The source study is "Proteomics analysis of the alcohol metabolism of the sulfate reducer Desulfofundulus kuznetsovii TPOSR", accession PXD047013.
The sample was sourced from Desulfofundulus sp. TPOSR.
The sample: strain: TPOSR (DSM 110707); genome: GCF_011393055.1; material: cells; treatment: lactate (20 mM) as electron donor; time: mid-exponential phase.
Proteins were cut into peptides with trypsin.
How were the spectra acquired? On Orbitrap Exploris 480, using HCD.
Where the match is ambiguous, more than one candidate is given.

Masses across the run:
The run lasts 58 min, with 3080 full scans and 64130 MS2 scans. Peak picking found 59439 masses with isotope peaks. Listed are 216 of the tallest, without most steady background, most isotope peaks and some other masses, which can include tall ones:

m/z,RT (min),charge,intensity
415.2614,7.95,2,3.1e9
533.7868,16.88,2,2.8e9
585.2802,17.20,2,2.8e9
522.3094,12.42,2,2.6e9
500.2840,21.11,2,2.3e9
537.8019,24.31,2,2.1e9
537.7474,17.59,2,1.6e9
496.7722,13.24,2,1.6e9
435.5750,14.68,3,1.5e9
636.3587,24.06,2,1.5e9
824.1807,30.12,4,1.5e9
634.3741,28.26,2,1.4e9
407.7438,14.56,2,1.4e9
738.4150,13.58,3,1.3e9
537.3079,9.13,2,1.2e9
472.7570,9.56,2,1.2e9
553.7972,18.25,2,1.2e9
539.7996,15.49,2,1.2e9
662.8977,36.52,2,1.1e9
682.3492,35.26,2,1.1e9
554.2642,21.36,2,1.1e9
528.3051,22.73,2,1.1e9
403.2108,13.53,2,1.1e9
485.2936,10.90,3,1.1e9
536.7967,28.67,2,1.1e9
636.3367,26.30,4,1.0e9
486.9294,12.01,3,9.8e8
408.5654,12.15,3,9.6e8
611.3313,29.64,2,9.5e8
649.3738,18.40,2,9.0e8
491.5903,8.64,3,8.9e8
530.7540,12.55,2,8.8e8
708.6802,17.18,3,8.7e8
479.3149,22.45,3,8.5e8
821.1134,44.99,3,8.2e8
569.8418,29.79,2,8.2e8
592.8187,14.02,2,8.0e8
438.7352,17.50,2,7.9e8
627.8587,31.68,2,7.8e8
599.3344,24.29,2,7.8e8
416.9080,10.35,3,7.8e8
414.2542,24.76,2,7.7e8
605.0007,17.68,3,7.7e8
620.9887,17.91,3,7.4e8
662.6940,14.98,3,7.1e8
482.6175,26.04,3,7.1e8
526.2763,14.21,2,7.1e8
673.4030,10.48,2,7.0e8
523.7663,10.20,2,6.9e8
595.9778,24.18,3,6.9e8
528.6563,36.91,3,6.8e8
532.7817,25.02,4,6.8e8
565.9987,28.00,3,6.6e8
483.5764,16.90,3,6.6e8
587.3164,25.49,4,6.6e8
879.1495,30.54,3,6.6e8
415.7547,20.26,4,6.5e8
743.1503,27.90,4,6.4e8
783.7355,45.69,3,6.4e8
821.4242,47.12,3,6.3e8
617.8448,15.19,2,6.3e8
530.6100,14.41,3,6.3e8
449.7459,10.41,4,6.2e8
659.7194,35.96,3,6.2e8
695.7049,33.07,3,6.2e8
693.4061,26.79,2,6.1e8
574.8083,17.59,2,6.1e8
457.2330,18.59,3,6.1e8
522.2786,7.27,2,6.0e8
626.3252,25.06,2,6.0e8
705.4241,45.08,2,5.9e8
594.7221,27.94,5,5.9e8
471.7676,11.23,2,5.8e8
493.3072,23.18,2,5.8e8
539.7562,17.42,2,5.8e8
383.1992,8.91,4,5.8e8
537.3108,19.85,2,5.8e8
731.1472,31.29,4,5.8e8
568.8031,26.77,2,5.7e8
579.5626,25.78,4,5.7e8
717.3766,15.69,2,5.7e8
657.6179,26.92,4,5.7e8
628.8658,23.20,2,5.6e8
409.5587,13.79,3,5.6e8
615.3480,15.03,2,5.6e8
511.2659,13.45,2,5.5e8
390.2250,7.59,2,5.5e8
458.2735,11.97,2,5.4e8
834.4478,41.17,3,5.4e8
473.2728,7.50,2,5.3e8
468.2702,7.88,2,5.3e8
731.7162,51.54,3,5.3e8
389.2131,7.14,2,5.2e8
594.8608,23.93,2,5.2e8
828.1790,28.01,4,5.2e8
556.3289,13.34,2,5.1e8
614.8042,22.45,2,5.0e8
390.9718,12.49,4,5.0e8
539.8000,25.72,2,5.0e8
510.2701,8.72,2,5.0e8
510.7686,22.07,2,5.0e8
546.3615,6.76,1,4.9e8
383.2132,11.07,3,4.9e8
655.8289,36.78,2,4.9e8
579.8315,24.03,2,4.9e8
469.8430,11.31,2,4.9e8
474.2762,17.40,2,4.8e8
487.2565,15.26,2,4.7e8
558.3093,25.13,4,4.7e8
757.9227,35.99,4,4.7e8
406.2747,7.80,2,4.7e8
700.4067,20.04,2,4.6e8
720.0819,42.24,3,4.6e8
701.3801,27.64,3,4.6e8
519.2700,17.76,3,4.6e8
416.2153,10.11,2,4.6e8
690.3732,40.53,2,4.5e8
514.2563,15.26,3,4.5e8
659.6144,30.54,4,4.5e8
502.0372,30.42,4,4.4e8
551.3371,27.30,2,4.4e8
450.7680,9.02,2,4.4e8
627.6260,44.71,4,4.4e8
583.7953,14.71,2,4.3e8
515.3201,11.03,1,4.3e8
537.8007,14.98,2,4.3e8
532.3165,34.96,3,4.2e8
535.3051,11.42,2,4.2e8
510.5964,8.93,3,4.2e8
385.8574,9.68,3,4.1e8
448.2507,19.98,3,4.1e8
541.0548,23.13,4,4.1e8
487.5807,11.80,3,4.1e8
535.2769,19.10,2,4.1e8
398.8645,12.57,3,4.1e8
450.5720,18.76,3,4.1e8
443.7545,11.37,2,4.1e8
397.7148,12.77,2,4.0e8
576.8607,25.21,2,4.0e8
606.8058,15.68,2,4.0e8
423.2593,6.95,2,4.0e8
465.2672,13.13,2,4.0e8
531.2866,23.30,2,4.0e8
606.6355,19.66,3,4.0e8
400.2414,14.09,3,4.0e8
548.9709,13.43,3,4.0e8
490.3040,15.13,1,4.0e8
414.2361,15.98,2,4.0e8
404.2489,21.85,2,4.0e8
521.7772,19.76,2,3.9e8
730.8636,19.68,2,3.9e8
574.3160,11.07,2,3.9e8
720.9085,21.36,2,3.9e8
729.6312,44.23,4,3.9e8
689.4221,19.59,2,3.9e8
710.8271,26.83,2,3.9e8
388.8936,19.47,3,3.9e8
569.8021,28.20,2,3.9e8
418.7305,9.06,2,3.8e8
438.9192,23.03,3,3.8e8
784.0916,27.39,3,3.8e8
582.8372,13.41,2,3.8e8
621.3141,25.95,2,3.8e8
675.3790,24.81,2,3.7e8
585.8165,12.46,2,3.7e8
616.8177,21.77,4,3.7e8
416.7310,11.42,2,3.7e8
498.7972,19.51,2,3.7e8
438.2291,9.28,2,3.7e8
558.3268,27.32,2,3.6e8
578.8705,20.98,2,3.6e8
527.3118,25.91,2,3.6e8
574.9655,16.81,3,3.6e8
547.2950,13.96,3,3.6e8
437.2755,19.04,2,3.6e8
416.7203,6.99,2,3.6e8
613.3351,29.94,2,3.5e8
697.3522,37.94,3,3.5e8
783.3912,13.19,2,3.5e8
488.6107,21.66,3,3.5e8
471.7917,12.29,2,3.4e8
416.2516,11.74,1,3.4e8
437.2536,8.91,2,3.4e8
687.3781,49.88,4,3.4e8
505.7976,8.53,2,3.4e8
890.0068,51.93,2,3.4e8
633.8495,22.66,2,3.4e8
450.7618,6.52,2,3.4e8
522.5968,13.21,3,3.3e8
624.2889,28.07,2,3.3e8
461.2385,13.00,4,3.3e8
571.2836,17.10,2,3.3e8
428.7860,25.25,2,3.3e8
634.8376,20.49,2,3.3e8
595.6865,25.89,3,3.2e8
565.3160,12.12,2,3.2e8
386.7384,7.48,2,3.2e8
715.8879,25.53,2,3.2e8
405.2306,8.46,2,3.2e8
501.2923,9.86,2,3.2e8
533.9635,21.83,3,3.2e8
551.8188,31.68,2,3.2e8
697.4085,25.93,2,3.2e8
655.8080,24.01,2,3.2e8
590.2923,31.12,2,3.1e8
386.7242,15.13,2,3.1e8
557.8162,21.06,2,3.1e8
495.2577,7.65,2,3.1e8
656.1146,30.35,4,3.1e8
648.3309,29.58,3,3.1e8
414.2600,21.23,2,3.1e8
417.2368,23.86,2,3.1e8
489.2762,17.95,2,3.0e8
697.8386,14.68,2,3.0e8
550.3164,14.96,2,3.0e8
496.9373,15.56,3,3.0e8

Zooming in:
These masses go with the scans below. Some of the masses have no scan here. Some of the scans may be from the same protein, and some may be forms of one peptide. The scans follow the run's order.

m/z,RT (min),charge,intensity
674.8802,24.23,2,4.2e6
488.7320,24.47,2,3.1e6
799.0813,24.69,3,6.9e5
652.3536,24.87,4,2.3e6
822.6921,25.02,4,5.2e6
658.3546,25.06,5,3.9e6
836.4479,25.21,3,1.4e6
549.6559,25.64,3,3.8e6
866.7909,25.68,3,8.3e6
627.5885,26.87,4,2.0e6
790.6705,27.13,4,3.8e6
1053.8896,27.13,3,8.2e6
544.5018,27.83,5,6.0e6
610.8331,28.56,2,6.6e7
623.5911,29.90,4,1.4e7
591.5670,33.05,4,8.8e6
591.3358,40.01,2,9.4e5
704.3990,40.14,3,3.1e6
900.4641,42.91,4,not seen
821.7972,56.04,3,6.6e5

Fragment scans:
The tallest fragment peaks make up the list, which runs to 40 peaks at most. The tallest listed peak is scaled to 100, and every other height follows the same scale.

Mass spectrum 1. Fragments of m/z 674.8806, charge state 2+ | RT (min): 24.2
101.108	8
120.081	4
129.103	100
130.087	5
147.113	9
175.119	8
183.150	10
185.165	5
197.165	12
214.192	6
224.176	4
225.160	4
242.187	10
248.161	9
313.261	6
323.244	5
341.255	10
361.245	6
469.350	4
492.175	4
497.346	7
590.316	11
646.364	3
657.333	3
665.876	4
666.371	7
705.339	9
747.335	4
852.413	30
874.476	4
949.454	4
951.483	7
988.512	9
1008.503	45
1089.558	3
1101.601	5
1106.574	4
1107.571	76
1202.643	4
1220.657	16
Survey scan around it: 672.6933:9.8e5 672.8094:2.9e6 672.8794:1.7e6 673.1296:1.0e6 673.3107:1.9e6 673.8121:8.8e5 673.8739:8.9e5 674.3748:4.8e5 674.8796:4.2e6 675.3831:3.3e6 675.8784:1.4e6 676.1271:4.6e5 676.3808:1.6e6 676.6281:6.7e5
Top candidate: KIVGVFDNDLTK
Match probability: 99%
Other contenders: none found
Protein: Redox-sensing transcriptional repressor Rex (rex, A0A1M6L7M0, Desulfofundulus thermosubterraneus)
Ion assignments:
101.108	8	a1
120.081	4	imm(F)
129.103	100	y1-H2O
130.087	5	y1-NH3
147.113	9	y1
175.119	8	n/a
183.150	10	n/a
185.165	5	n/a
197.165	12	n/a
214.192	6	a2
224.176	4	b2-H2O
225.160	4	b2-NH3
242.187	10	b2
248.161	9	y2
313.261	6	a3
323.244	5	b3-H2O
341.255	10	b3
361.245	6	y3
469.350	4	a5
492.175	4	internal-FDND
497.346	7	b5
590.316	11	y5
646.364	3	n/a
657.333	3	n/a
665.876	4	prec-H2O^2+
666.371	7	prec-NH3^2+
705.339	9	y6
747.335	4	n/a
852.413	30	y7
874.476	4	n/a
949.454	4	n/a
951.483	7	y8
988.512	9	b9
1008.503	45	y9
1089.558	3	y10-H2O
1101.601	5	b10
1106.574	4	n/a
1107.571	76	y10
1202.643	4	b11
1220.657	16	y11

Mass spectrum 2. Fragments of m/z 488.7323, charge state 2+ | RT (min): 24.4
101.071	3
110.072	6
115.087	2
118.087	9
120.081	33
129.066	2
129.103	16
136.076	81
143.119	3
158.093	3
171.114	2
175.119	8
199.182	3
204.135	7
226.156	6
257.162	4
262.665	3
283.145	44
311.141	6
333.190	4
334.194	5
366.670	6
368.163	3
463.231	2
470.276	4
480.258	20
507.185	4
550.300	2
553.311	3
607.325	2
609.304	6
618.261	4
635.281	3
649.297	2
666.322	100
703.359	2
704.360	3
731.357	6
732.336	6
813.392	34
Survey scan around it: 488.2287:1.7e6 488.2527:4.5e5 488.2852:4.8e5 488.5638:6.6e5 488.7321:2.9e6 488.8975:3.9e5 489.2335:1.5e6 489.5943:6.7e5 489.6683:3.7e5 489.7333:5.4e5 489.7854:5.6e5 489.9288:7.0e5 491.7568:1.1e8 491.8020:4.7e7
Top candidate: YFGEFGTR
Match probability: 99%
Other contenders: none found
Protein: Redox-sensing transcriptional repressor Rex (rex, A0A1M6L7M0, Desulfofundulus thermosubterraneus)
Ion assignments:
101.071	3	n/a
110.072	6	n/a
115.087	2	n/a
118.087	9	n/a
120.081	33	imm(F)
129.066	2	n/a
129.103	16	n/a
136.076	81	imm(Y)
143.119	3	n/a
158.093	3	y1-NH3
171.114	2	n/a
175.119	8	y1
199.182	3	n/a
204.135	7	n/a
226.156	6	n/a
257.162	4	n/a
262.665	3	n/a
283.145	44	a2
311.141	6	b2
333.190	4	y3
334.194	5	n/a
366.670	6	n/a
368.163	3	b3
463.231	2	y4-NH3
470.276	4	n/a
480.258	20	y4
507.185	4	n/a
550.300	2	n/a
553.311	3	n/a
607.325	2	n/a
609.304	6	y5
618.261	4	n/a
635.281	3	n/a
649.297	2	y6-NH3
666.322	100	y6
703.359	2	n/a
704.360	3	n/a
731.357	6	n/a
732.336	6	n/a
813.392	34	y7

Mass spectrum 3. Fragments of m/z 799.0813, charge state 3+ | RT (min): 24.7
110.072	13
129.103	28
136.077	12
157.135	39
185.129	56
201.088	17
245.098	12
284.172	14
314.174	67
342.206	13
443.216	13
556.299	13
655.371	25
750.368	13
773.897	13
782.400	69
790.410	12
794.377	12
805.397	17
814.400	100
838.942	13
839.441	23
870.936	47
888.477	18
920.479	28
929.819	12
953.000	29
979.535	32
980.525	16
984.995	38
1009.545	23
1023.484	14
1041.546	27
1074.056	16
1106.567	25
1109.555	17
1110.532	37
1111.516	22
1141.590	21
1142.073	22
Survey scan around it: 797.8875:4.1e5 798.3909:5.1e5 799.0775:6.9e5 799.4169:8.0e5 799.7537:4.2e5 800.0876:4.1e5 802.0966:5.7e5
Top candidate: IAELEVLPM[Oxidation]EKM[Oxidation]PEVIQEHK
Match probability: 90%
Other contenders: none found
Protein: Redox-sensing transcriptional repressor Rex (rex, A0A1M6L7M0, Desulfofundulus thermosubterraneus)
Ion assignments:
110.072	13	imm(H)
129.103	28	y1-H2O
136.077	12	n/a
157.135	39	a2
185.129	56	b2
201.088	17	internal-AE
245.098	12	internal-PM[Oxidation]
284.172	14	y2
314.174	67	b3
342.206	13	internal-LEV
443.216	13	internal-AELE
556.299	13	b5
655.371	25	b6
750.368	13	n/a
773.897	13	n/a
782.400	69	y13-CH4SO^2+
790.410	12	n/a
794.377	12	n/a
805.397	17	y13-H2O^2+
814.400	100	y13^2+
838.942	13	y14-CH4SO^2+
839.441	23	y14-CH4SO^2+ M+1
870.936	47	y14^2+
888.477	18	y15-CH4SO^2+
920.479	28	y15^2+
929.819	12	n/a
953.000	29	y16-CH4SO^2+
979.535	32	y8
980.525	16	n/a
984.995	38	y16^2+
1009.545	23	y17-CH4SO^2+
1023.484	14	n/a
1041.546	27	y17^2+
1074.056	16	n/a
1106.567	25	n/a
1109.555	17	y9-NH3
1110.532	37	n/a
1111.516	22	n/a
1141.590	21	b10
1142.073	22	n/a

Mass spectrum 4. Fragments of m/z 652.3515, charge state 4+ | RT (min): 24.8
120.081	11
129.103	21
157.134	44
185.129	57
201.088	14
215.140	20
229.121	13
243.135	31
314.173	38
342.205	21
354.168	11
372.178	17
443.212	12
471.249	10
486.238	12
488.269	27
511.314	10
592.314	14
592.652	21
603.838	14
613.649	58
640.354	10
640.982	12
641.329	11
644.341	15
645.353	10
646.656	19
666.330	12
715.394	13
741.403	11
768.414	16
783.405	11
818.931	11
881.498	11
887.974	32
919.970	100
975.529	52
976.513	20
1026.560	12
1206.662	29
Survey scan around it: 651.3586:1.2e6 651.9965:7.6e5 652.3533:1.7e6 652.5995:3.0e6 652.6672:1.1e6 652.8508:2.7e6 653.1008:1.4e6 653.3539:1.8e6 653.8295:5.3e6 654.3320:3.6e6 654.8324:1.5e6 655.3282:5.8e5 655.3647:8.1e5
Relative to scan 3, this peptide measures about 211.15 Da heavier. Shared peaks include that scan's b2 and b3. Shifted by that mass, divided by the ion's charge: that scan's y14^2+ to 976.513 (y16^2+ here).
Top candidate: IAELEVLPMEKM[Oxidation]PEVIQEHKAR
Match probability: 80%
Other contenders: IAELEVLPM[Oxidation]EKMPEVIQEHKAR - 10%
The doubt is over which residue is modified.
Protein: Redox-sensing transcriptional repressor Rex (rex, A0A1M6L7M0, Desulfofundulus thermosubterraneus)
Ion assignments (top candidate):
120.081	11	n/a
129.103	21	n/a
157.134	44	a2
185.129	57	b2
201.088	14	internal-AE
215.140	20	internal-EL-CO
229.121	13	internal-EV
243.135	31	internal-EL
314.173	38	b3
342.205	21	internal-LEV
354.168	11	internal-ELE-H2O
372.178	17	internal-ELE
443.212	12	n/a
471.249	10	internal-ELEV
486.238	12	internal-PMEK
488.269	27	n/a
511.314	10	y4
592.314	14	n/a
592.652	21	n/a
603.838	14	y10^2+
613.649	58	y15^3+
640.354	10	y5
640.982	12	n/a
641.329	11	n/a
644.341	15	n/a
645.353	10	n/a
646.656	19	n/a
666.330	12	n/a
715.394	13	n/a
741.403	11	y12^2+
768.414	16	y6
783.405	11	n/a
818.931	11	n/a
881.498	11	y7
887.974	32	n/a
919.970	100	n/a
975.529	52	n/a
976.513	20	y16^2+
1026.560	12	n/a
1206.662	29	y10

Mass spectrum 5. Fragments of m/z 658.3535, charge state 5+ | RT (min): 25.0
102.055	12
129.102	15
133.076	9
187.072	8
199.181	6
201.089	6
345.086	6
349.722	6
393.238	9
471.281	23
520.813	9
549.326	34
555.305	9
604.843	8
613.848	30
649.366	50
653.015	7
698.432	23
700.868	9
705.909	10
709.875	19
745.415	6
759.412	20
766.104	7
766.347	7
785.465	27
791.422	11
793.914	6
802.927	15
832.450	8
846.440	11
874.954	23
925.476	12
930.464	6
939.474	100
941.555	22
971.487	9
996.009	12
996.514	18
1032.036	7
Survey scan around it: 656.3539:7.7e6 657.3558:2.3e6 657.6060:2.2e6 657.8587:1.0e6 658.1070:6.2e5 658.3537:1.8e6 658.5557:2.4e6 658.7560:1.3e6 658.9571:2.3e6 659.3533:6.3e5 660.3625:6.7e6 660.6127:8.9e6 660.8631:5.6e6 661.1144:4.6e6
Top candidate: YLERLDRNGVTTVSSGEIAEGVGVSPAQVRK
Match probability: 90%
Other contenders: none found
Protein: Redox-sensing transcriptional repressor Rex (rex, A0A1M6L7M0, Desulfofundulus thermosubterraneus)
Ion assignments:
102.055	12	imm(E)
129.102	15	y1-H2O
133.076	9	n/a
187.072	8	internal-GE
199.181	6	n/a
201.089	6	internal-AE
345.086	6	n/a
349.722	6	y6^2+
393.238	9	y7^2+
471.281	23	y9^2+
520.813	9	y10^2+
549.326	34	y11^2+
555.305	9	n/a
604.843	8	y12-H2O^2+
613.848	30	y12^2+
649.366	50	y13^2+
653.015	7	n/a
698.432	23	y6
700.868	9	b12-H2O^2+
705.909	10	y14^2+
709.875	19	b12^2+
745.415	6	n/a
759.412	20	b13^2+
766.104	7	n/a
766.347	7	n/a
785.465	27	y7
791.422	11	n/a
793.914	6	b14-H2O^2+
802.927	15	b14^2+
832.450	8	n/a
846.440	11	b15^2+
874.954	23	b16^2+
925.476	12	n/a
930.464	6	b17-H2O^2+
939.474	100	b17^2+
941.555	22	y9
971.487	9	n/a
996.009	12	b18^2+
996.514	18	b18^2+ M+1
1032.036	7	n/a

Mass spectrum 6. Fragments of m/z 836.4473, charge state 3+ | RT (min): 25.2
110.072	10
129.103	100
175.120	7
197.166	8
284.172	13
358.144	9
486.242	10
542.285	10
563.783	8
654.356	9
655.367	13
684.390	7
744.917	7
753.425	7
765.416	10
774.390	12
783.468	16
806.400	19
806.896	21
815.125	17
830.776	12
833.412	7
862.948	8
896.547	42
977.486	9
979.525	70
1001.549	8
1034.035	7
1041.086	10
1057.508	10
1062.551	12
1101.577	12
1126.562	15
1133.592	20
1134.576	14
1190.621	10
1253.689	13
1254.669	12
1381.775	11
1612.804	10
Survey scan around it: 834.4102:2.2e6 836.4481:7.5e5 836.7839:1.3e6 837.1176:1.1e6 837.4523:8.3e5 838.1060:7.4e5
Against scan 3, this peptide measures about 112.10 Da heavier. Shared peaks include that scan's y2 and y8. Moved by the same mass: scan 3's b10 to 1253.689 (b11 here).
Top candidate: KIAELEVLPMEKM[Oxidation]PEVIQEHK
Match probability: 99%
Other contenders: none found
Protein: Redox-sensing transcriptional repressor Rex (rex, A0A1M6L7M0, Desulfofundulus thermosubterraneus)
Ion assignments:
110.072	10	imm(H)
129.103	100	y1-H2O
175.120	7	n/a
197.166	8	n/a
284.172	13	y2
358.144	9	internal-PME
486.242	10	internal-PMEK
542.285	10	n/a
563.783	8	y9^2+
654.356	9	y5
655.367	13	n/a
684.390	7	b6
744.917	7	n/a
753.425	7	y6
765.416	10	n/a
774.390	12	n/a
783.468	16	b7
806.400	19	y13^2+
806.896	21	y13^2+ M+1
815.125	17	n/a
830.776	12	prec-NH3^3+
833.412	7	n/a
862.948	8	y14^2+
896.547	42	b8
977.486	9	n/a
979.525	70	y8
1001.549	8	n/a
1034.035	7	n/a
1041.086	10	n/a
1057.508	10	n/a
1062.551	12	n/a
1101.577	12	y19-CH4SO^2+
1126.562	15	y9
1133.592	20	y19^2+
1134.576	14	n/a
1190.621	10	n/a
1253.689	13	b11
1254.669	12	y10
1381.775	11	b12
1612.804	10	n/a

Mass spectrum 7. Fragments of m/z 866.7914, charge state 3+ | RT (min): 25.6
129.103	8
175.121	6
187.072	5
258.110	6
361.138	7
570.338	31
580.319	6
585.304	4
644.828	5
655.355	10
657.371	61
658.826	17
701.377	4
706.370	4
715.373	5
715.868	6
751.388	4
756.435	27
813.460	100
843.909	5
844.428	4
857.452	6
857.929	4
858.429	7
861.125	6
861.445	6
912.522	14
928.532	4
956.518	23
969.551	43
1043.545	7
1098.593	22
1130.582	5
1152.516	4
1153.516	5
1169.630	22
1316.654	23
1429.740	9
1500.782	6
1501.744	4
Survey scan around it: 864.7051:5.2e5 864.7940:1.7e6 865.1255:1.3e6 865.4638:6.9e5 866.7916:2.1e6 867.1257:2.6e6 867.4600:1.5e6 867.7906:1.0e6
Top candidate: LDRNGVTTVSSGEIAEGVGVSPAQVR
Match probability: 99%
Other contenders: none found
Protein: Redox-sensing transcriptional repressor Rex (rex, A0A1M6L7M0, Desulfofundulus thermosubterraneus)
Ion assignments:
129.103	8	n/a
175.121	6	y1
187.072	5	internal-GE
258.110	6	internal-AEG
361.138	7	internal-SSGE
570.338	31	y5
580.319	6	n/a
585.304	4	b12-H2O^2+
644.828	5	n/a
655.355	10	b6
657.371	61	y6
658.826	17	b13^2+
701.377	4	n/a
706.370	4	n/a
715.373	5	b14^2+
715.868	6	b14^2+ M+1
751.388	4	n/a
756.435	27	y7
813.460	100	y8
843.909	5	n/a
844.428	4	n/a
857.452	6	b8
857.929	4	n/a
858.429	7	n/a
861.125	6	prec-NH3^3+
861.445	6	n/a
912.522	14	y9
928.532	4	n/a
956.518	23	b9
969.551	43	y10
1043.545	7	b10
1098.593	22	y11
1130.582	5	b11
1152.516	4	n/a
1153.516	5	n/a
1169.630	22	y12
1316.654	23	b13
1429.740	9	b14
1500.782	6	b15
1501.744	4	n/a

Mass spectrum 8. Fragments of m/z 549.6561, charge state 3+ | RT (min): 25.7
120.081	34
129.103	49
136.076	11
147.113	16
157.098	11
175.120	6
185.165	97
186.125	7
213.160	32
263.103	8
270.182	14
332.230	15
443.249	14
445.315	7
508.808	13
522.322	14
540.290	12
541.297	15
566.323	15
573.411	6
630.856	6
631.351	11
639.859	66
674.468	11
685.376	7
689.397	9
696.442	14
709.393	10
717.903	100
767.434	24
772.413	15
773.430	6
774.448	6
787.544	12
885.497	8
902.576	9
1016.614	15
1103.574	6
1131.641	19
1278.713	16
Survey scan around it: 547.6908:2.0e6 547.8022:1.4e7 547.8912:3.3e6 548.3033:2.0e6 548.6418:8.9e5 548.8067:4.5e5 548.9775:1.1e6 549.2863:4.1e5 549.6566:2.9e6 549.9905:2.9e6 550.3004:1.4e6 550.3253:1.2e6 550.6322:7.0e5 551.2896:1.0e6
Top candidate: IVGVFDNDLTKIGKK
Match probability: 99%
Other contenders: none found
Protein: Redox-sensing transcriptional repressor Rex (rex, A0A1M6L7M0, Desulfofundulus thermosubterraneus)
Ion assignments:
120.081	34	imm(F)
129.103	49	y1-H2O
136.076	11	n/a
147.113	16	y1
157.098	11	internal-VG
175.120	6	n/a
185.165	97	a2
186.125	7	internal-GK
213.160	32	b2
263.103	8	internal-FD
270.182	14	b3
332.230	15	y3
443.249	14	n/a
445.315	7	y4
508.808	13	y9^2+
522.322	14	n/a
540.290	12	n/a
541.297	15	n/a
566.323	15	y10^2+
573.411	6	y5
630.856	6	y11-H2O^2+
631.351	11	b6
639.859	66	y11^2+
674.468	11	n/a
685.376	7	n/a
689.397	9	y12^2+
696.442	14	n/a
709.393	10	y13-NH3^2+
717.903	100	y13^2+
767.434	24	y14^2+
772.413	15	n/a
773.430	6	n/a
774.448	6	n/a
787.544	12	y7
885.497	8	n/a
902.576	9	y8
1016.614	15	y9
1103.574	6	n/a
1131.641	19	y10
1278.713	16	y11

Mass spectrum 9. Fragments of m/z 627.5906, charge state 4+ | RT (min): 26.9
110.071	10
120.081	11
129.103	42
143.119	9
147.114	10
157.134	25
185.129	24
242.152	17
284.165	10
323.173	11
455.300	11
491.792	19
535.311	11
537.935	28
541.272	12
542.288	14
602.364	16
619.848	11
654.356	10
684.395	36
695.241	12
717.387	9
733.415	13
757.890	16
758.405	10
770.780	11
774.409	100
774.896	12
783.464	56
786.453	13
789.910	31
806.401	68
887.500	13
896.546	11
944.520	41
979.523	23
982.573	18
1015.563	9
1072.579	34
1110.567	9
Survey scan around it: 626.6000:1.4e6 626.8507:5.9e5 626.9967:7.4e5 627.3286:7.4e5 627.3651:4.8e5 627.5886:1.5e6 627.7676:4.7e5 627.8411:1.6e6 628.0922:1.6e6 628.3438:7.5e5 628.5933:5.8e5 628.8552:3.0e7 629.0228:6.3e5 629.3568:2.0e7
Same neutral mass as scan 6, at another charge, but 2 min later. A modification may sit on another residue here, which would move the fragments between the two sites. Shared peaks include scan 6's b6, b7, b8, y5, y8 and y13^2+.
Top candidate: KIAELEVLPM[Oxidation]EKMPEVIQEHK
Match probability: 80%
Other contenders: KIAELEVLPMEKM[Oxidation]PEVIQEHK - 10%
The doubt is over which residue is modified.
Protein: Redox-sensing transcriptional repressor Rex (rex, A0A1M6L7M0, Desulfofundulus thermosubterraneus)
Ion assignments (top candidate):
110.071	10	imm(H)
120.081	11	n/a
129.103	42	y1-H2O
143.119	9	n/a
147.114	10	y1
157.134	25	n/a
185.129	24	n/a
242.152	17	n/a
284.165	10	n/a
323.173	11	n/a
455.300	11	n/a
491.792	19	n/a
535.311	11	n/a
537.935	28	y13^3+
541.272	12	y4
542.288	14	n/a
602.364	16	n/a
619.848	11	n/a
654.356	10	y5
684.395	36	b6
695.241	12	n/a
717.387	9	n/a
733.415	13	n/a
757.890	16	n/a
758.405	10	n/a
770.780	11	n/a
774.409	100	n/a
774.896	12	n/a
783.464	56	b7
786.453	13	n/a
789.910	31	n/a
806.401	68	y13^2+
887.500	13	n/a
896.546	11	b8
944.520	41	n/a
979.523	23	y8
982.573	18	n/a
1015.563	9	n/a
1072.579	34	n/a
1110.567	9	y9

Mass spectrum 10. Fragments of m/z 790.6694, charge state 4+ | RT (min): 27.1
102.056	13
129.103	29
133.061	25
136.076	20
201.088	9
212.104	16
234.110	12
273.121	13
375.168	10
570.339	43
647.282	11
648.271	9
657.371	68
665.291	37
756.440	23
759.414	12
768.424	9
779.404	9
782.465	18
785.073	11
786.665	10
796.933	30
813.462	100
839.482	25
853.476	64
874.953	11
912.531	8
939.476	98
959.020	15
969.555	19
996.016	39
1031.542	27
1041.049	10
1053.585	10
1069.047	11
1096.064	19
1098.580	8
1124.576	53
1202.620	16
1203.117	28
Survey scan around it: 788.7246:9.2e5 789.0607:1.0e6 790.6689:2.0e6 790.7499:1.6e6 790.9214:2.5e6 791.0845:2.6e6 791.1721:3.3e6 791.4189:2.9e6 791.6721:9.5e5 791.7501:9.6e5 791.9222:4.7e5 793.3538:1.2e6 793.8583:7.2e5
Compared with scan 5, the neutral mass is about 128.08 Da lighter. Recurring here: scan 5's b13^2+, b16^2+, b17^2+ and b18^2+. Moved by the same mass: scan 5's y6 to 570.339 (y5 here), y7 to 657.371 (y6 here), y9 to 813.462 (y8 here).
Top candidate: YLERLDRNGVTTVSSGEIAEGVGVSPAQVR
Match probability: 90%
Other contenders: none found
Protein: Redox-sensing transcriptional repressor Rex (rex, A0A1M6L7M0, Desulfofundulus thermosubterraneus)
Ion assignments:
102.056	13	imm(E)
129.103	29	n/a
133.061	25	n/a
136.076	20	imm(Y)
201.088	9	internal-AE
212.104	16	n/a
234.110	12	n/a
273.121	13	n/a
375.168	10	n/a
570.339	43	y5
647.282	11	n/a
648.271	9	n/a
657.371	68	y6
665.291	37	n/a
756.440	23	y7
759.414	12	b13^2+
768.424	9	n/a
779.404	9	n/a
782.465	18	n/a
785.073	11	n/a
786.665	10	n/a
796.933	30	n/a
813.462	100	y8
839.482	25	n/a
853.476	64	n/a
874.953	11	b16^2+
912.531	8	y9
939.476	98	b17^2+
959.020	15	n/a
969.555	19	y10
996.016	39	b18^2+
1031.542	27	b19^2+
1041.049	10	n/a
1053.585	10	n/a
1069.047	11	n/a
1096.064	19	b20^2+
1098.580	8	y11
1124.576	53	b21^2+
1202.620	16	b23^2+
1203.117	28	b23^2+ M+1

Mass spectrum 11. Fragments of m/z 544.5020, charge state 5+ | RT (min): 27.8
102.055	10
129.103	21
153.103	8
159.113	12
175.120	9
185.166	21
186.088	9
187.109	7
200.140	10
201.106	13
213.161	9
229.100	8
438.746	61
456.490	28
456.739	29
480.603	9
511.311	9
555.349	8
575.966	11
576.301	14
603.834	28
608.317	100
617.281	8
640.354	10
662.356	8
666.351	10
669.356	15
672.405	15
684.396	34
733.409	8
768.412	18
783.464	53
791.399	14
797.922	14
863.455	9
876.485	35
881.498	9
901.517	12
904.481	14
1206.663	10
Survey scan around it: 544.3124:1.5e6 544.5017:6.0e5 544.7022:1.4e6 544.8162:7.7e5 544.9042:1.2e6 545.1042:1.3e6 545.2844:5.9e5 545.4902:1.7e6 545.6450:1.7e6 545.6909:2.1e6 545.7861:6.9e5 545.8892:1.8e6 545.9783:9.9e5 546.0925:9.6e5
Against scan 6, this peptide measures about 211.15 Da heavier. The peaks in common include scan 6's b6 and b7. Shifted by that mass, divided by the ion's charge: that scan's y9^2+ to 669.356 (y11^2+ here).
Top candidate: KIAELEVLPMEKMPEVIQEHKAR
Match probability: 99%
Other contenders: none found
Protein: Redox-sensing transcriptional repressor Rex (rex, A0A1M6L7M0, Desulfofundulus thermosubterraneus)
Ion assignments:
102.055	10	imm(E)
129.103	21	n/a
153.103	8	n/a
159.113	12	n/a
175.120	9	y1
185.166	21	internal-VL-CO
186.088	9	n/a
187.109	7	n/a
200.140	10	internal-KA
201.106	13	internal-PM-CO
213.161	9	internal-VL
229.100	8	internal-PM
438.746	61	n/a
456.490	28	n/a
456.739	29	n/a
480.603	9	n/a
511.311	9	y4
555.349	8	b5
575.966	11	y14^3+
576.301	14	y14^3+ M+1
603.834	28	y10^2+
608.317	100	y15^3+
617.281	8	internal-PMEKM
640.354	10	y5
662.356	8	n/a
666.351	10	n/a
669.356	15	y11^2+
672.405	15	n/a
684.396	34	b6
733.409	8	y12^2+
768.412	18	y6
783.464	53	b7
791.399	14	n/a
797.922	14	y13^2+
863.455	9	y14^2+
876.485	35	n/a
881.498	9	y7
901.517	12	n/a
904.481	14	n/a
1206.663	10	y10

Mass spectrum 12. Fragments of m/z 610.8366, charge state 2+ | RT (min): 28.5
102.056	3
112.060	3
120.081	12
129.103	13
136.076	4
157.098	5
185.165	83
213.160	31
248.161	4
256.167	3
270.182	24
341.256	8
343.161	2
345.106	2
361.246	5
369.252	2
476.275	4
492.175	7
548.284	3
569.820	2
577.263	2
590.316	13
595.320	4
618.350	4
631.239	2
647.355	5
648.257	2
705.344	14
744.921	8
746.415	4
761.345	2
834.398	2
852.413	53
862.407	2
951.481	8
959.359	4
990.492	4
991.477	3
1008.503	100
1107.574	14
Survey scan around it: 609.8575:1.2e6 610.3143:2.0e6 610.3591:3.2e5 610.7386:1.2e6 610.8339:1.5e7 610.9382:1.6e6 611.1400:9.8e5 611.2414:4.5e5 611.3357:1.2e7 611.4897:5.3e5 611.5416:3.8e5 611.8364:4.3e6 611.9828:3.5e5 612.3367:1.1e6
Relative to scan 1, this peptide measures about 128.09 Da lighter. The peaks in common include that scan's y2, y3, y5, y6, y7, y8, y9 and y10. Moved by the same mass: scan 1's b3 to 213.160 (b2 here), b5 to 369.252 (b4 here).
Top candidate: IVGVFDNDLTK
Match probability: 90%
Other contenders: none found
Protein: Redox-sensing transcriptional repressor Rex (rex, A0A1M6L7M0, Desulfofundulus thermosubterraneus)
Ion assignments:
102.056	3	n/a
112.060	3	n/a
120.081	12	imm(F)
129.103	13	y1-H2O
136.076	4	n/a
157.098	5	internal-VG
185.165	83	a2
213.160	31	b2
248.161	4	y2
256.167	3	internal-VGV
270.182	24	b3
341.256	8	a4
343.161	2	internal-NDL
345.106	2	internal-DND
361.246	5	y3
369.252	2	b4
476.275	4	y4
492.175	7	internal-FDND
548.284	3	n/a
569.820	2	n/a
577.263	2	n/a
590.316	13	y5
595.320	4	n/a
618.350	4	n/a
631.239	2	n/a
647.355	5	n/a
648.257	2	n/a
705.344	14	y6
744.921	8	n/a
746.415	4	n/a
761.345	2	n/a
834.398	2	y7-H2O
852.413	53	y7
862.407	2	n/a
951.481	8	y8
959.359	4	n/a
990.492	4	y9-H2O
991.477	3	y9-NH3
1008.503	100	y9
1107.574	14	y10

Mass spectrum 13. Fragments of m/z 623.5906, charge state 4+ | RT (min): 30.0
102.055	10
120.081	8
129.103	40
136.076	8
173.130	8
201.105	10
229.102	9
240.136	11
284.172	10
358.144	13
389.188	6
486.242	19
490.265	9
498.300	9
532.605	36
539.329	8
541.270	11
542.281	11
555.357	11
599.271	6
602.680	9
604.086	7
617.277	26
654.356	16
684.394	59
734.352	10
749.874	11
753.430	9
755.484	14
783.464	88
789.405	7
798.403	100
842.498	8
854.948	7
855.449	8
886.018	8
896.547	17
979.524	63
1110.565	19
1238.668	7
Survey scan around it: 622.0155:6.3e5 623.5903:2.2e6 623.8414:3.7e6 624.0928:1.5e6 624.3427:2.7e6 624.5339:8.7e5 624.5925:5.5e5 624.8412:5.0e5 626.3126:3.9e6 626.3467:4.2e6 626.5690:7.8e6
Against scan 6, this peptide measures about 15.99 Da lighter. Shared peaks include that scan's b6, b7, b8, y2, y5, y6 and y8. Shifted by that mass, divided by the ion's charge: that scan's y9 to 1110.565, y10 to 1238.668, y13^2+ to 798.403, y14^2+ to 854.948.
Top candidate: KIAELEVLPMEKMPEVIQEHK
Match probability: 99%
Other contenders: none found
Protein: Redox-sensing transcriptional repressor Rex (rex, A0A1M6L7M0, Desulfofundulus thermosubterraneus)
Ion assignments:
102.055	10	imm(E)
120.081	8	n/a
129.103	40	y1-H2O
136.076	8	n/a
173.130	8	n/a
201.105	10	internal-PM-CO
229.102	9	internal-PM
240.136	11	n/a
284.172	10	y2
358.144	13	internal-PME
389.188	6	internal-MEK
486.242	19	internal-PMEK
490.265	9	y8^2+
498.300	9	n/a
532.605	36	y13^3+
539.329	8	n/a
541.270	11	y4
542.281	11	n/a
555.357	11	b5
599.271	6	n/a
602.680	9	n/a
604.086	7	n/a
617.277	26	internal-PMEKM
654.356	16	y5
684.394	59	b6
734.352	10	n/a
749.874	11	y12^2+
753.430	9	y6
755.484	14	n/a
783.464	88	b7
789.405	7	y13-H2O^2+
798.403	100	y13^2+
842.498	8	n/a
854.948	7	y14^2+
855.449	8	y14^2+ M+1
886.018	8	n/a
896.547	17	b8
979.524	63	y8
1110.565	19	y9
1238.668	7	y10

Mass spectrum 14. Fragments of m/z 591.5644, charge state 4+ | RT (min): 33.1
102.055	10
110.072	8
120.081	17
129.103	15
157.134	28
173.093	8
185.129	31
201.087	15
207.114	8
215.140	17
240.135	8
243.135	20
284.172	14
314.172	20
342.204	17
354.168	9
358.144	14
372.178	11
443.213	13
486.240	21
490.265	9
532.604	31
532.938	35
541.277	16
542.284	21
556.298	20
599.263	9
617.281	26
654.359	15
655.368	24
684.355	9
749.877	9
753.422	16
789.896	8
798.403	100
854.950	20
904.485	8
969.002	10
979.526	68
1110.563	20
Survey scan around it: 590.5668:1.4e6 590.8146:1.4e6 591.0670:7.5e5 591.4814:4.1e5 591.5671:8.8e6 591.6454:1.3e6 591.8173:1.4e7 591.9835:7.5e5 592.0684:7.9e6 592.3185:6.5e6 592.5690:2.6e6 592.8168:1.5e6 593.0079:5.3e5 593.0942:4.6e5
Against scan 3, this peptide measures about 31.99 Da lighter. Shared peaks include scan 3's b2, b3, b5, b6, y2 and y8. Shifted by that mass, divided by the ion's charge: that scan's y13^2+ to 798.403, y14^2+ to 854.950, y15^2+ to 904.485, y16^2+ to 969.002.
Top candidate: IAELEVLPMEKMPEVIQEHK
Match probability: 99%
Other contenders: none found
Protein: Redox-sensing transcriptional repressor Rex (rex, A0A1M6L7M0, Desulfofundulus thermosubterraneus)
Ion assignments:
102.055	10	imm(E)
110.072	8	imm(H)
120.081	17	n/a
129.103	15	y1-H2O
157.134	28	a2
173.093	8	internal-AE-CO
185.129	31	b2
201.087	15	internal-AE
207.114	8	y3^2+
215.140	17	internal-EL-CO
240.135	8	n/a
243.135	20	internal-EL
284.172	14	y2
314.172	20	b3
342.204	17	internal-LEV
354.168	9	internal-ELE-H2O
358.144	14	internal-PME
372.178	11	internal-ELE
443.213	13	internal-AELE
486.240	21	internal-PMEK
490.265	9	y8^2+
532.604	31	y13^3+
532.938	35	y13^3+ M+1
541.277	16	y4
542.284	21	n/a
556.298	20	b5
599.263	9	n/a
617.281	26	internal-PMEKM
654.359	15	y5
655.368	24	b6
684.355	9	y11^2+
749.877	9	y12^2+
753.422	16	y6
789.896	8	y13-NH3^2+
798.403	100	y13^2+
854.950	20	y14^2+
904.485	8	y15^2+
969.002	10	y16^2+
979.526	68	y8
1110.563	20	y9

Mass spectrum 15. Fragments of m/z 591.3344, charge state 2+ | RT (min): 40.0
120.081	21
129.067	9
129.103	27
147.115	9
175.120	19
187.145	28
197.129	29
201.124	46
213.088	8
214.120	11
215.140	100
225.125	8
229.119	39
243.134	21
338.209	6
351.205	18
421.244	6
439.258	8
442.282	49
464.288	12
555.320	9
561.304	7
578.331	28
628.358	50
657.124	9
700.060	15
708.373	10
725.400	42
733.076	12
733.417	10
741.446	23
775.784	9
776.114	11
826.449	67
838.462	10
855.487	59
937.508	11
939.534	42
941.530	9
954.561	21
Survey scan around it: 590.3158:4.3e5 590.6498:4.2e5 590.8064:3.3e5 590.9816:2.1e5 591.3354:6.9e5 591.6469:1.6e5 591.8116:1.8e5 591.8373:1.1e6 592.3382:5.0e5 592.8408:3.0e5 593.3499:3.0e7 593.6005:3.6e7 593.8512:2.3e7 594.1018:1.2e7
Top candidate: EILTFNLGFK
Match probability: 99%
Other contenders: none found
Protein: Redox-sensing transcriptional repressor Rex (rex, A0A1M6L7M0, Desulfofundulus thermosubterraneus)
Ion assignments:
120.081	21	imm(F)
129.067	9	n/a
129.103	27	y1-H2O
147.115	9	y1
175.120	19	n/a
187.145	28	n/a
197.129	29	n/a
201.124	46	n/a
213.088	8	n/a
214.120	11	n/a
215.140	100	a2
225.125	8	b2-H2O
229.119	39	n/a
243.134	21	b2
338.209	6	b3-H2O
351.205	18	y3
421.244	6	n/a
439.258	8	b4-H2O
442.282	49	n/a
464.288	12	y4
555.320	9	n/a
561.304	7	y5-NH3
578.331	28	y5
628.358	50	n/a
657.124	9	n/a
700.060	15	n/a
708.373	10	y6-NH3
725.400	42	y6
733.076	12	n/a
733.417	10	n/a
741.446	23	n/a
775.784	9	n/a
776.114	11	n/a
826.449	67	y7
838.462	10	n/a
855.487	59	n/a
937.508	11	n/a
939.534	42	y8
941.530	9	n/a
954.561	21	n/a

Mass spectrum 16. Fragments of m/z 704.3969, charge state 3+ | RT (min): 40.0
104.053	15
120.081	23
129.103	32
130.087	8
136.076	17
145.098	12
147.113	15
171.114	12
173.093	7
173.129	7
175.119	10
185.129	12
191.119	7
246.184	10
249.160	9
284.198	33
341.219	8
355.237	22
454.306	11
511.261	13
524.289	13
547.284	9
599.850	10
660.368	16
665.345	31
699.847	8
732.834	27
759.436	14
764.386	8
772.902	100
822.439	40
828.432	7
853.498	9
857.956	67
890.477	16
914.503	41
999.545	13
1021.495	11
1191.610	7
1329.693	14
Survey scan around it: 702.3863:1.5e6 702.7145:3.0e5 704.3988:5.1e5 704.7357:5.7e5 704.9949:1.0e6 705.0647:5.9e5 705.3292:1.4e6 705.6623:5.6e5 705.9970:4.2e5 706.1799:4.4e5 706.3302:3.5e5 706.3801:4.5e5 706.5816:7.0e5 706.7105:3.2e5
Top candidate: IGIIAVPPRAAQDVADFMVK
Match probability: 90%
Other contenders: none found
Protein: Redox-sensing transcriptional repressor Rex (rex, A0A1M6L7M0, Desulfofundulus thermosubterraneus)
Ion assignments:
104.053	15	imm(M)
120.081	23	imm(F)
129.103	32	y1-H2O
130.087	8	y1-NH3
136.076	17	n/a
145.098	12	n/a
147.113	15	y1
171.114	12	b2
173.093	7	n/a
173.129	7	n/a
175.119	10	n/a
185.129	12	internal-IA
191.119	7	n/a
246.184	10	y2
249.160	9	n/a
284.198	33	b3
341.219	8	n/a
355.237	22	internal-GIIA
454.306	11	n/a
511.261	13	n/a
524.289	13	y4
547.284	9	n/a
599.850	10	n/a
660.368	16	n/a
665.345	31	n/a
699.847	8	n/a
732.834	27	n/a
759.436	14	n/a
764.386	8	y14-NH3^2+
772.902	100	y14^2+
822.439	40	y15^2+
828.432	7	n/a
853.498	9	n/a
857.956	67	y16^2+
890.477	16	n/a
914.503	41	y17^2+
999.545	13	y19^2+
1021.495	11	n/a
1191.610	7	n/a
1329.693	14	n/a

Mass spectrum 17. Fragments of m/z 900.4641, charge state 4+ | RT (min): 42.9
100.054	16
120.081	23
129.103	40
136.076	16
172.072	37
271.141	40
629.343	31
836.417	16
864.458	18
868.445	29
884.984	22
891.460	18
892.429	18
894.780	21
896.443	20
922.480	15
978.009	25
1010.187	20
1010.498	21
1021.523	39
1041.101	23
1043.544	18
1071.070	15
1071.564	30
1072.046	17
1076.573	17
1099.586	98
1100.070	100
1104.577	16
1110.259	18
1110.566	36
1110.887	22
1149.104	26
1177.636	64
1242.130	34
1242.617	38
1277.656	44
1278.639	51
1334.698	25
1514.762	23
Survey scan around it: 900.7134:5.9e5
Top candidate: NGVTTVSSGEIAEGVGVSPAQVRKDLAYFGEFGTR
Match probability: 90%
Other contenders: none found
Protein: Redox-sensing transcriptional repressor Rex (rex, A0A1M6L7M0, Desulfofundulus thermosubterraneus)
Ion assignments:
100.054	16	n/a
120.081	23	imm(F)
129.103	40	n/a
136.076	16	imm(Y)
172.072	37	b2
271.141	40	b3
629.343	31	n/a
836.417	16	n/a
864.458	18	n/a
868.445	29	n/a
884.984	22	n/a
891.460	18	n/a
892.429	18	n/a
894.780	21	n/a
896.443	20	n/a
922.480	15	n/a
978.009	25	y17^2+
1010.187	20	n/a
1010.498	21	n/a
1021.523	39	y18^2+
1041.101	23	n/a
1043.544	18	n/a
1071.070	15	y19^2+
1071.564	30	y19^2+ M+1
1072.046	17	n/a
1076.573	17	n/a
1099.586	98	y20^2+
1100.070	100	n/a
1104.577	16	n/a
1110.259	18	n/a
1110.566	36	n/a
1110.887	22	n/a
1149.104	26	y21^2+
1177.636	64	y22^2+
1242.130	34	y23^2+
1242.617	38	n/a
1277.656	44	y24^2+
1278.639	51	n/a
1334.698	25	n/a
1514.762	23	n/a

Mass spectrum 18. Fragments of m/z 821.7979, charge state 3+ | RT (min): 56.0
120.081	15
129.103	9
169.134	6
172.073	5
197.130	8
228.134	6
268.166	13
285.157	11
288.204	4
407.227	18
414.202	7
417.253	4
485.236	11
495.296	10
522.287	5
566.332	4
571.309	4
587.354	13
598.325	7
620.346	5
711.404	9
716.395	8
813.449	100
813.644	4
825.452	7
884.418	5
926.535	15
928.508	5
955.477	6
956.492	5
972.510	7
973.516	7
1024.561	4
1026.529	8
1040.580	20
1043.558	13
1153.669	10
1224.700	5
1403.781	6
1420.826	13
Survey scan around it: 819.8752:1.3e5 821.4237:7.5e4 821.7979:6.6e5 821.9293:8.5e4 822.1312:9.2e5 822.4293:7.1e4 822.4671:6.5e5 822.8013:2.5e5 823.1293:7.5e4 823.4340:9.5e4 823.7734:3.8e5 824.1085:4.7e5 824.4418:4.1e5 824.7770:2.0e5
Top candidate: NGLEAILNFAPVALNLPEGIEIR
Match probability: 99%
Other contenders: none found
Protein: Redox-sensing transcriptional repressor Rex (rex, A0A1M6L7M0, Desulfofundulus thermosubterraneus)
Ion assignments:
120.081	15	imm(F)
129.103	9	n/a
169.134	6	internal-PV-CO
172.073	5	b2
197.130	8	internal-PV
228.134	6	internal-LN
268.166	13	internal-APV
285.157	11	b3
288.204	4	y2
407.227	18	y7^2+
414.202	7	b4
417.253	4	y3
485.236	11	b5
495.296	10	internal-PVALN
522.287	5	n/a
566.332	4	n/a
571.309	4	n/a
587.354	13	y5
598.325	7	b6
620.346	5	n/a
711.404	9	b7
716.395	8	y6
813.449	100	y7
813.644	4	n/a
825.452	7	b8
884.418	5	n/a
926.535	15	y8
928.508	5	n/a
955.477	6	n/a
956.492	5	n/a
972.510	7	b9
973.516	7	b9 M+1
1024.561	4	n/a
1026.529	8	b10-NH3
1040.580	20	y9
1043.558	13	b10
1153.669	10	y10
1224.700	5	y11
1403.781	6	y13-NH3
1420.826	13	y13

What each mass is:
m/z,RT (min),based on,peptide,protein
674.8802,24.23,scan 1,KIVGVFDNDLTK,rex
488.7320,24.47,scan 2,YFGEFGTR,rex
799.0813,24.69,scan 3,IAELEVLPM[Oxidation]EKM[Oxidation]PEVIQEHK,rex
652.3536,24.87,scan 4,IAELEVLPMEKM[Oxidation]PEVIQEHKAR (site uncertain),rex
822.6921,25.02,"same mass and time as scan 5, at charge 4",YLERLDRNGVTTVSSGEIAEGVGVSPAQVRK,rex
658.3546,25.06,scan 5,YLERLDRNGVTTVSSGEIAEGVGVSPAQVRK,rex
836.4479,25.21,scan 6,KIAELEVLPMEKM[Oxidation]PEVIQEHK,rex
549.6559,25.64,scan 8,IVGVFDNDLTKIGKK,rex
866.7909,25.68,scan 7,LDRNGVTTVSSGEIAEGVGVSPAQVR,rex
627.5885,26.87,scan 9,KIAELEVLPM[Oxidation]EKMPEVIQEHK (site uncertain),rex
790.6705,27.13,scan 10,YLERLDRNGVTTVSSGEIAEGVGVSPAQVR,rex
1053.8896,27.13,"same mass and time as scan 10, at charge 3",YLERLDRNGVTTVSSGEIAEGVGVSPAQVR,rex
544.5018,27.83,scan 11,KIAELEVLPMEKMPEVIQEHKAR,rex
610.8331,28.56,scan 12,IVGVFDNDLTK,rex
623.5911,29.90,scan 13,KIAELEVLPMEKMPEVIQEHK,rex
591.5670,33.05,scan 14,IAELEVLPMEKMPEVIQEHK,rex
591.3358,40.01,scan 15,EILTFNLGFK,rex
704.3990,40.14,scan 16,IGIIAVPPRAAQDVADFMVK,rex
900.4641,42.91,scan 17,NGVTTVSSGEIAEGVGVSPAQVRKDLAYFGEFGTR,rex
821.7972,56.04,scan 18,NGLEAILNFAPVALNLPEGIEIR,rex

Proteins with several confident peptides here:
- Scans 1, 2, 3, 4, 5, 6, 7, 8, 9, 10, 11, 12, 13, 14, 15, 16, 17 and 18: 15 peptides of Redox-sensing transcriptional repressor Rex (rex, A0A1M6L7M0, Desulfofundulus thermosubterraneus). These scans cover residues 20-61, 110-190 and 199-208 of its 213 residues.